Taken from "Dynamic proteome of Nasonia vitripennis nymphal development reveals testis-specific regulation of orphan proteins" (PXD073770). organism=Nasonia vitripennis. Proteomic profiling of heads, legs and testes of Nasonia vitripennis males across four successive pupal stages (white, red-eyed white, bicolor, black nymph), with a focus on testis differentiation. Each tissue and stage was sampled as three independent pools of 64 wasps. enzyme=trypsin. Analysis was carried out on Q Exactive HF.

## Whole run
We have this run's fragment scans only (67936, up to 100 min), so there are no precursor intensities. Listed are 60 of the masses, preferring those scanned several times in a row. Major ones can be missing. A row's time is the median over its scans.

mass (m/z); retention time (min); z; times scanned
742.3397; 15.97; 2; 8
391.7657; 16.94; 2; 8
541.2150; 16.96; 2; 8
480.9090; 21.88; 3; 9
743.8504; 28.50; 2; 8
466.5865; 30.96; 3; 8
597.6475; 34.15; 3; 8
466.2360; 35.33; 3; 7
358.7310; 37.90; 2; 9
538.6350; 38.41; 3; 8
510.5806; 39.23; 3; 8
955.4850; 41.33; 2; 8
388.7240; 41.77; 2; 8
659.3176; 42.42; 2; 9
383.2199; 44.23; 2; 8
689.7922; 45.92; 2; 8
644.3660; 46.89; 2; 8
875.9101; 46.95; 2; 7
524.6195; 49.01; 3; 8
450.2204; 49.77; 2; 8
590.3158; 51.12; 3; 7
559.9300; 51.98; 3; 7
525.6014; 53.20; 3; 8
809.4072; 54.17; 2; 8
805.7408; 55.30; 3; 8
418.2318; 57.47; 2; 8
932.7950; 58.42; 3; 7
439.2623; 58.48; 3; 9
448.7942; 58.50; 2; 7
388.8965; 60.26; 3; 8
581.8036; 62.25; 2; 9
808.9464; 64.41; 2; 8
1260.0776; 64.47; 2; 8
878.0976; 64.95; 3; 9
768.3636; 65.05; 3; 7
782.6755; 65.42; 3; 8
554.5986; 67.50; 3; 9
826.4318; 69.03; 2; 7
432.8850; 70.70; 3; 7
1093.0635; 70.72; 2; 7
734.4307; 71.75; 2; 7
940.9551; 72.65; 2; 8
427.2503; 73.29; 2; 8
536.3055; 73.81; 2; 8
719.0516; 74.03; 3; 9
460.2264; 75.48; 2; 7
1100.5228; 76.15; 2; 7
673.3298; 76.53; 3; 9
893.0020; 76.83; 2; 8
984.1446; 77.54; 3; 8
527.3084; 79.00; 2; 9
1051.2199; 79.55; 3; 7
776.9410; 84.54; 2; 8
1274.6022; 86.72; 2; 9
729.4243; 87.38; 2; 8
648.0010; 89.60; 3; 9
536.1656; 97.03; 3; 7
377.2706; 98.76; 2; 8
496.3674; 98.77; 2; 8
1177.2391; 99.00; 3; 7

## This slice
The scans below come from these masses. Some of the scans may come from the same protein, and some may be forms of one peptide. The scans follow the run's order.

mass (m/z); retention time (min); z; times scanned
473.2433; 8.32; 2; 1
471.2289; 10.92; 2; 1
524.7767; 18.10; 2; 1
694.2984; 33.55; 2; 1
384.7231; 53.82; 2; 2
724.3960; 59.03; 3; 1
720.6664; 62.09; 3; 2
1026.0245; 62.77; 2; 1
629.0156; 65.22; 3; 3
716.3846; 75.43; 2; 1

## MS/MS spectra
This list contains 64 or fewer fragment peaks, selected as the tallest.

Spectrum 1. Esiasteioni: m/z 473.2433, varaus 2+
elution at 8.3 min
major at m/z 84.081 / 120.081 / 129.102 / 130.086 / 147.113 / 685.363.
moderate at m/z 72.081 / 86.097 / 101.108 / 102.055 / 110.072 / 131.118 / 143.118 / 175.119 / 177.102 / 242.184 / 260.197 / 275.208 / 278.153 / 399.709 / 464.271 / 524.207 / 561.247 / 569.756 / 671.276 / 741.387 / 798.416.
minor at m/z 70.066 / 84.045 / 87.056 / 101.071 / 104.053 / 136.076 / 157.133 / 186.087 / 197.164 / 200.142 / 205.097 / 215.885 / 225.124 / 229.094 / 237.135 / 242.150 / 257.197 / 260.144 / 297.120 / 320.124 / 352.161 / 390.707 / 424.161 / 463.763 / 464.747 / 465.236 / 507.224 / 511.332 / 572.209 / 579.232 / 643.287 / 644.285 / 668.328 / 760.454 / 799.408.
Candidate: FGDDHVKK
ID confidence: 99%
Alternatives: nothing close
Peak annotations: 147.113 is y1 | 275.208 is y2 | 511.332 is y4 | 741.387 is y6 | 798.416 is y7 | 399.709 is y7^2 | 205.097 is b2 | 320.124 is b3 | 572.209 is b5 | 671.276 is b6 | 129.102 is y1-18 | 130.086 is y1-17 | 257.197 is y2-18 | 390.707 is y7-18^2 | 177.102 is a2 | 643.287 is a6 | 352.161 is int DHV | 72.081 is imm. V | 84.081 is imm. K-17 | 101.108 is imm. K | 110.072 is imm. H | 120.081 is imm. F

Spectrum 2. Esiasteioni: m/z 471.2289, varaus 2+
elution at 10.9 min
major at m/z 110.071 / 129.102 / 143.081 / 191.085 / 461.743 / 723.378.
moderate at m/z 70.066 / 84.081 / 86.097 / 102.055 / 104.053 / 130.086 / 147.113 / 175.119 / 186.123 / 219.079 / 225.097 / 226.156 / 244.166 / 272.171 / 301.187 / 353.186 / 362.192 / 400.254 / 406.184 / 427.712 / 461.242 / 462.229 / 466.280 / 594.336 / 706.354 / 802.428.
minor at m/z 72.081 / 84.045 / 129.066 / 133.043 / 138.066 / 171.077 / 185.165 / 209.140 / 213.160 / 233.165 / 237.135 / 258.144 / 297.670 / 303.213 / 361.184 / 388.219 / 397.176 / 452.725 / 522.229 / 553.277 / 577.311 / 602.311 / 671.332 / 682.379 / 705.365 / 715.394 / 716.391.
Candidate: SMEQYKR
ID confidence: 99%
Alternatives: nothing close
Peak annotations: 175.119 is y1 | 303.213 is y2 | 466.280 is y3 | 594.336 is y4 | 297.670 is y4^2 | 723.378 is y5 | 362.192 is y5^2 | 427.712 is y6^2 | 219.079 is b2 | 577.311 is y4-17 | 705.365 is y5-18 | 706.354 is y5-17 | 353.186 is y5-18^2 | 191.085 is a2 | 462.229 is p-18^2 | 84.045 is imm. E-18 | 84.081 is imm. K-17 | 102.055 is imm. E | 104.053 is imm. M
Probable second peptide in the scan: HSESVVGPK (2+), giving 147.113 is y1 | 225.097 is b2 | 244.166 is y2 | 301.187 is y3 | 400.254 is y4 | 715.394 is y7 | 802.428 is y8

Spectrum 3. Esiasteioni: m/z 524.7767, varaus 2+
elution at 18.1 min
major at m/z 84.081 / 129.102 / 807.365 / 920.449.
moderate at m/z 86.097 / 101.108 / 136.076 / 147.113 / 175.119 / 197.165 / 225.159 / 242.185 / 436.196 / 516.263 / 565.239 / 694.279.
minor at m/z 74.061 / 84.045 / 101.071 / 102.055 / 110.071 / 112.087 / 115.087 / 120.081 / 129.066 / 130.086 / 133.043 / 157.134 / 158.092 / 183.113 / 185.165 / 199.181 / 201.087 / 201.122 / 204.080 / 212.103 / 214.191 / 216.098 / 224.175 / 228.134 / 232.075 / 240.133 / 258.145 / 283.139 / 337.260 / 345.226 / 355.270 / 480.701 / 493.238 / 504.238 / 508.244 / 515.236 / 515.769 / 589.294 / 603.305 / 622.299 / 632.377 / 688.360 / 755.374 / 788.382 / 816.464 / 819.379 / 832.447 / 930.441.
Candidate: KLLEETC[+57.0215]R
ID confidence: 99%
Alternatives: nothing close
Peak annotations: 175.119 is y1 | 436.196 is y3 | 565.239 is y4 | 694.279 is y5 | 807.365 is y6 | 920.449 is y7 | 242.185 is b2 | 355.270 is b3 | 158.092 is y1-17 | 224.175 is b2-18 | 225.159 is b2-17 | 337.260 is b3-18 | 101.108 is a1 | 214.191 is a2 | 515.769 is p-18^2 | 516.263 is p-17^2 | 74.061 is imm. T | 84.045 is imm. E-18 | 84.081 is imm. K-17 | 86.097 is imm. L/I | 102.055 is imm. E | 112.087 is imm. R-17 | 133.043 is imm. C(cam)

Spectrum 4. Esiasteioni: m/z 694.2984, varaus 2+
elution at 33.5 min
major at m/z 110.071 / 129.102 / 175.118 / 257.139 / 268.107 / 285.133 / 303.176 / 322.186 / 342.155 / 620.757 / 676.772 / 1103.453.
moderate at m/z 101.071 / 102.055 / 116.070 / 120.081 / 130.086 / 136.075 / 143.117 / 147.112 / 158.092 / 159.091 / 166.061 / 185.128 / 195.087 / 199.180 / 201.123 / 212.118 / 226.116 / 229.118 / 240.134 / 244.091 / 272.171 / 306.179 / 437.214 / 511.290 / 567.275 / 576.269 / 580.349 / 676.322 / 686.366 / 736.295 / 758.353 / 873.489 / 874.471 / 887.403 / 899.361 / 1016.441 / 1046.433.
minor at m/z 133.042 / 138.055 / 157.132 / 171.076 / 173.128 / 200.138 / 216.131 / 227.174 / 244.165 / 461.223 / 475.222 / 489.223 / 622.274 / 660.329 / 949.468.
Candidate: FHGFYC[+57.0215]TGDGAR
ID confidence: 99%
Alternatives: nothing close
Peak annotations: 175.118 is y1 | 303.176 is y3 | 475.222 is y5 | 576.269 is y6 | 736.295 is y7 | 899.361 is y8 | 1046.433 is y9 | 1103.453 is y10 | 620.757 is y11^2 | 285.133 is b2 | 342.155 is b3 | 489.223 is b4 | 158.092 is y1-17 | 257.139 is a2 | 195.087 is int HG | 244.091 is int DGA | 110.071 is imm. H | 120.081 is imm. F | 133.042 is imm. C(cam) | 136.075 is imm. Y

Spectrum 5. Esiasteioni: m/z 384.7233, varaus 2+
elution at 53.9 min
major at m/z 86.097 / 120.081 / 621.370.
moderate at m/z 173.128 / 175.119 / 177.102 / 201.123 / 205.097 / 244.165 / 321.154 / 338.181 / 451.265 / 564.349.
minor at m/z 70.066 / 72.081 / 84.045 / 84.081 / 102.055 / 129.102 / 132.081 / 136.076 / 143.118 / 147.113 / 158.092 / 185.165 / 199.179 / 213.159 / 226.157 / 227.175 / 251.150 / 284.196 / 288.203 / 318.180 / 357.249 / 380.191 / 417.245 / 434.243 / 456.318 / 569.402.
Candidate: no confident match

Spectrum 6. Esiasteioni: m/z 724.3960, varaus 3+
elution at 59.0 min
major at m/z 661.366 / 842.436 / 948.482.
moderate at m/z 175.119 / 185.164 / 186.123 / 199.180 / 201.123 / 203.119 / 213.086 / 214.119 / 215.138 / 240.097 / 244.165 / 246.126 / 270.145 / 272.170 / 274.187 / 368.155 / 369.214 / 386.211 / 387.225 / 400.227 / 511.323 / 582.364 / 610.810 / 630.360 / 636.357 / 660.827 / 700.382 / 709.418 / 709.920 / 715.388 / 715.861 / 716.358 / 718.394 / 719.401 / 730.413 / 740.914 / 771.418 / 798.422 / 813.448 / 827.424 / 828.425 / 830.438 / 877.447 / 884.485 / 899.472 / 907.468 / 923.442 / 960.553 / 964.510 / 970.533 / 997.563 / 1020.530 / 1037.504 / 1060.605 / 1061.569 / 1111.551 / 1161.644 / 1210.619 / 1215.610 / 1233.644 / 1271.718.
Candidate: ERIGPFAQPDVIQHAPGLPK via the M+1 peak
ID confidence: 90%
Alternatives: nothing close
Peak annotations: 244.165 is y2 | 511.323 is y5 | 582.364 is y6 | 960.553 is y9 | 1271.718 is y12 | 636.357 is y12^2 | 700.382 is b6 | 771.418 is b7 | 386.211 is b7^2 | 899.472 is b8 | 1111.551 is b10 | 1210.619 is b11 | 830.438 is b15^2 | 907.468 is b17^2 | 718.394 is p-17^3

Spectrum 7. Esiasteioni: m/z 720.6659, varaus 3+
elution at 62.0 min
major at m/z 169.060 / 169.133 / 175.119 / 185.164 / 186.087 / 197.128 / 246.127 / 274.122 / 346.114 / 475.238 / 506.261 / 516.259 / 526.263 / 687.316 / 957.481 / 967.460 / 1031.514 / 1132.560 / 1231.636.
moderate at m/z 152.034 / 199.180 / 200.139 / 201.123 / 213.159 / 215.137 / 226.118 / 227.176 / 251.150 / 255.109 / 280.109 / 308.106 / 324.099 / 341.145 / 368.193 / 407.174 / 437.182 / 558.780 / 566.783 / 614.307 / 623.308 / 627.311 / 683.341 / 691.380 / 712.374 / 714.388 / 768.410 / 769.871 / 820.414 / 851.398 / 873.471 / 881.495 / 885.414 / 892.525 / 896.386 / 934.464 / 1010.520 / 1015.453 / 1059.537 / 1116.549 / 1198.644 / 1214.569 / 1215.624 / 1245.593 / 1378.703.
Candidate: GQC[+57.0215]LYC[+57.0215]FVTPNEGKPFDK
ID confidence: 99%
Alternatives: nothing close
Peak annotations: 506.261 is y4 | 691.380 is y6 | 820.414 is y7 | 934.464 is y8 | 1031.514 is y9 | 516.259 is y9^2 | 1132.560 is y10 | 566.783 is y10^2 | 1231.636 is y11 | 1378.703 is y12 | 769.871 is y13^2 | 851.398 is y14^2 | 186.087 is b2 | 346.114 is b3 | 169.060 is b2-17 | 341.145 is int PNE | 407.174 is int C[+57.0215]FV | 437.182 is int C[+57.0215]LY | 526.263 is int PNEGK

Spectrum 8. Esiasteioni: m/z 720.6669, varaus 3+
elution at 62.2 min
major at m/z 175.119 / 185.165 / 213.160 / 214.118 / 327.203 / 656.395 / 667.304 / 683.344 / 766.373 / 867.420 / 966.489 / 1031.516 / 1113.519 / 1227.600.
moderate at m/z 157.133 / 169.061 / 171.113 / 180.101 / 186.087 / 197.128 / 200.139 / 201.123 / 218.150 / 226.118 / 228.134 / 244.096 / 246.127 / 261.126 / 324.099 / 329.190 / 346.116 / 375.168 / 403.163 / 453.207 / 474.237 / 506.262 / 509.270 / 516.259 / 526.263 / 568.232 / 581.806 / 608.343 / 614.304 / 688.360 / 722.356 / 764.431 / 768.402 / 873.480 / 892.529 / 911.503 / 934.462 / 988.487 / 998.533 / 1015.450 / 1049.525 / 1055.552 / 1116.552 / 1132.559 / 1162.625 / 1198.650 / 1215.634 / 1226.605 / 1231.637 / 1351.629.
The same precursor as scan 7 and at about the same time. Shared peaks include scan 7's b2, b3, y4, y8, y9, y9^2, y10 and y11.
Candidate: GQC[+57.0215]LYC[+57.0215]FVTPNEGKPFDK
ID confidence: 90%
Alternatives: nothing close
Peak annotations: 506.262 is y4 | 934.462 is y8 | 1031.516 is y9 | 516.259 is y9^2 | 1132.559 is y10 | 1231.637 is y11 | 186.087 is b2 | 346.116 is b3 | 169.061 is b2-17
Probable second peptide in the scan: VNLM[+15.9949]VTVVDYDR (2+), giving 175.119 is y1 | 214.118 is b2 | 327.203 is b3 | 453.207 is y3 | 474.237 is b4 | 568.232 is y4 | 667.304 is y5 | 766.373 is y6 | 867.420 is y7 | 966.489 is y8 | 1113.519 is y9 | 1226.605 is y10

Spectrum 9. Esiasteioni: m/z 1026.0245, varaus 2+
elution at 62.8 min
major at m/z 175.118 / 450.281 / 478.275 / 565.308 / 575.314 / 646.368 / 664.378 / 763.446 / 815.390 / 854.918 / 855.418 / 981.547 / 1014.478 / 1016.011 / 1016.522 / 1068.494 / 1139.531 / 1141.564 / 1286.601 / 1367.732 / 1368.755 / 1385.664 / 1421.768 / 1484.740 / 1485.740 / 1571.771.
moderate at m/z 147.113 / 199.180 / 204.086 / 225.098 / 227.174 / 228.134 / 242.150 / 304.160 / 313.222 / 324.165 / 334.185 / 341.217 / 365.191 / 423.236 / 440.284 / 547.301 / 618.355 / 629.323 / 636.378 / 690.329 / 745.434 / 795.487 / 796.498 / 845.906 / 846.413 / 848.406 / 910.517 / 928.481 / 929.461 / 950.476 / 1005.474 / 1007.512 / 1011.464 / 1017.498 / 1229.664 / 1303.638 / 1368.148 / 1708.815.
Candidate: IGAVHSVVFAGYSADSLAER via the M+2 peak
ID confidence: 99%
Alternatives: nothing close
Peak annotations: 175.118 is y1 | 304.160 is y2 | 575.314 is y5 | 848.406 is y8 | 1011.464 is y9 | 1068.494 is y10 | 1139.531 is y11 | 1286.601 is y12 | 1385.664 is y13 | 1484.740 is y14 | 1571.771 is y15 | 1708.815 is y16 | 854.918 is y16^2 | 242.150 is b3 | 341.217 is b4 | 478.275 is b5 | 565.308 is b6 | 664.378 is b7 | 763.446 is b8 | 910.517 is b9 | 981.547 is b10 | 845.906 is y16-18^2 | 846.413 is y16-17^2 | 547.301 is b6-18 | 646.368 is b7-18 | 745.434 is b8-18 | 313.222 is a4 | 450.281 is a5 | 636.378 is a7 | 1016.011 is p-18^2 | 1016.522 is p-17^2 | 225.098 is int HS | 228.134 is int GAV | 324.165 is int VHS | 365.191 is int GAVH | 423.236 is int VHSV | 855.418 is y16^2 M+1 | 1485.740 is y14 M+1

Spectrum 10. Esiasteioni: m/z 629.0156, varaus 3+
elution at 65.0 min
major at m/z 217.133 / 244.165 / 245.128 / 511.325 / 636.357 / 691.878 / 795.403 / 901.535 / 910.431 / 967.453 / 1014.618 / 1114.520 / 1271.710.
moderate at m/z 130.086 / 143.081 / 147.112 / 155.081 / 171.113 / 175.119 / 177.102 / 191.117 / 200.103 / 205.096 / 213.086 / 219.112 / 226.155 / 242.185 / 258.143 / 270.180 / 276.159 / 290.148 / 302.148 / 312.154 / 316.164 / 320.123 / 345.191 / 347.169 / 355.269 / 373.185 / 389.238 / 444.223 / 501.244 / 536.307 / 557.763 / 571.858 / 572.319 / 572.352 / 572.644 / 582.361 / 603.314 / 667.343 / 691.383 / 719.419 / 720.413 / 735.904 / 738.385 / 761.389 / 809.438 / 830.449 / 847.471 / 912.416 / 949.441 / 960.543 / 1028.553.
Candidate: IGPFAQPDVIQHAPGLPK
ID confidence: 99%
Alternatives: nothing close
Peak annotations: 147.112 is y1 | 244.165 is y2 | 511.325 is y5 | 582.361 is y6 | 719.419 is y7 | 847.471 is y8 | 1271.710 is y12 | 636.357 is y12^2 | 735.904 is y14^2 | 809.438 is y15^2 | 171.113 is b2 | 130.086 is y1-17 | 226.155 is y2-18 | 830.449 is y8-17 | 691.383 is y13-18^2 | 691.878 is y13-17^2 | 302.148 is int GPF | 312.154 is int PDV | 316.164 is int PFA | 373.185 is int GPFA | 444.223 is int PFAQ
Probable second peptide in the scan: AAFGDGAMFIEK (2+), giving 143.081 is b2 | 290.148 is b3 | 347.169 is b4 | 389.238 is y3 | 536.307 is y4 | 667.343 is y5 | 738.385 is y6 | 795.403 is y7 | 910.431 is y8 | 967.453 is y9 | 1114.520 is y10

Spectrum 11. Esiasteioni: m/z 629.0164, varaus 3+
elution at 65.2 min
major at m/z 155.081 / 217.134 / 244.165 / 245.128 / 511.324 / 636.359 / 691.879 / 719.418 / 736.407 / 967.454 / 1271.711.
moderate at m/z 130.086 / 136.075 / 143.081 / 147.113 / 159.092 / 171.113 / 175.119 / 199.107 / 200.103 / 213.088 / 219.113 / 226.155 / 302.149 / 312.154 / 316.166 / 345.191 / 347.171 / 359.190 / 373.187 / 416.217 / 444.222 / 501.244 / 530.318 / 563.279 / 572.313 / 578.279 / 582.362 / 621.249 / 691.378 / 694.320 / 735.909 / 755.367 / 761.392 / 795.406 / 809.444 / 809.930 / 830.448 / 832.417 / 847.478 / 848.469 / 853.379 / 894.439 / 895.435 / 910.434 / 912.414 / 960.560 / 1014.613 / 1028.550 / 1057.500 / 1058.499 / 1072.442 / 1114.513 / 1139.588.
The same precursor as scan 10 and at about the same time. The peaks in common include that scan's y5, y6, y7, y8, y12, y12^2, y14^2 and y15^2.
Candidate: IGPFAQPDVIQHAPGLPK
ID confidence: 99%
Alternatives: nothing close
Peak annotations: 147.113 is y1 | 244.165 is y2 | 511.324 is y5 | 582.362 is y6 | 719.418 is y7 | 847.478 is y8 | 960.560 is y9 | 530.318 is y10^2 | 1271.711 is y12 | 636.359 is y12^2 | 735.909 is y14^2 | 809.444 is y15^2 | 572.313 is y16^3 | 171.113 is b2 | 130.086 is y1-17 | 226.155 is y2-18 | 830.448 is y8-17 | 691.378 is y13-18^2 | 691.879 is y13-17^2 | 155.081 is int GP | 200.103 is int AQ | 213.088 is int PD | 217.134 is int PF-28 | 219.113 is int FA | 245.128 is int PF | 302.149 is int GPF | 312.154 is int PDV | 316.166 is int PFA | 347.171 is int FAQ | 373.187 is int GPFA | 444.222 is int PFAQ | 736.407 is y14^2 M+1
Probable second peptide in the scan: TPYSIMFGPDK (2+), giving 199.107 is b2 | 359.190 is y3 | 563.279 is y5 | 694.320 is y6 | 894.439 is y8 | 1057.500 is y9

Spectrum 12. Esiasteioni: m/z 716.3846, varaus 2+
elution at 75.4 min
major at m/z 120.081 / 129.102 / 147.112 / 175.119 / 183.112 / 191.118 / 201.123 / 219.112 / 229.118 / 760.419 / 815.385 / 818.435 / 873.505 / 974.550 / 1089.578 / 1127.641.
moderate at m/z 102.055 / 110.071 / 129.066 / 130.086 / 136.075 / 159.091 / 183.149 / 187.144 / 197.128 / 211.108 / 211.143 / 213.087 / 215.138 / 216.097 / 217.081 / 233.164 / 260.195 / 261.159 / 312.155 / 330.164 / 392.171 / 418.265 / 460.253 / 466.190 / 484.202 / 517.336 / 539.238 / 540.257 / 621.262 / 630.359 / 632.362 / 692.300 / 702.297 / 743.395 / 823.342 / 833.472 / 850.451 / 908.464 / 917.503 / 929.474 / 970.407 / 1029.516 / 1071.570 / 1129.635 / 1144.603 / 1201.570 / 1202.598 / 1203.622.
Candidate: not identified
A peptide near this m/z would explain some peaks: AFLDGSNWKPIVTSGISTPR (3+), giving 175.119 is y1 | 219.112 is b2 | 460.253 is y4 | 630.359 is y6 | 818.435 is y8 | 917.503 is y9 | 1127.641 is y11

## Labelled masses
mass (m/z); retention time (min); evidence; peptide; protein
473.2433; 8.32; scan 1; FGDDHVKK; acetate--CoA ligase (A0A7M7G162)
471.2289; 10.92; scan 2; SMEQYKR; acetate--CoA ligase (A0A7M7G162)
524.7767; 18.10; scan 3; KLLEETC[+57.0215]R; acetate--CoA ligase (A0A7M7G162)
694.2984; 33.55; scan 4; FHGFYC[+57.0215]TGDGAR; acetate--CoA ligase (A0A7M7G162)
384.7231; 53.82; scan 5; unknown; -
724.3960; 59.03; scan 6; ERIGPFAQPDVIQHAPGLPK via the M+1 peak; acetate--CoA ligase (A0A7M7G162)
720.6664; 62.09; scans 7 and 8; GQC[+57.0215]LYC[+57.0215]FVTPNEGKPFDK; acetate--CoA ligase (A0A7M7G162)
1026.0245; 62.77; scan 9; IGAVHSVVFAGYSADSLAER via the M+2 peak; acetate--CoA ligase (A0A7M7G162)
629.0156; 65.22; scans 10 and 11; IGPFAQPDVIQHAPGLPK; acetate--CoA ligase (A0A7M7G162)
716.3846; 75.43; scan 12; unknown; -

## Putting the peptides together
- Scans 1, 2, 3, 4, 6, 7, 8, 9, 10 and 11: 8 peptides of acetate--CoA ligase (100114726, A0A7M7G162). These scans cover residues 20-26, 117-124, 160-179, 400-407, 525-536, 589-606 and 618-637 of its 681 residues.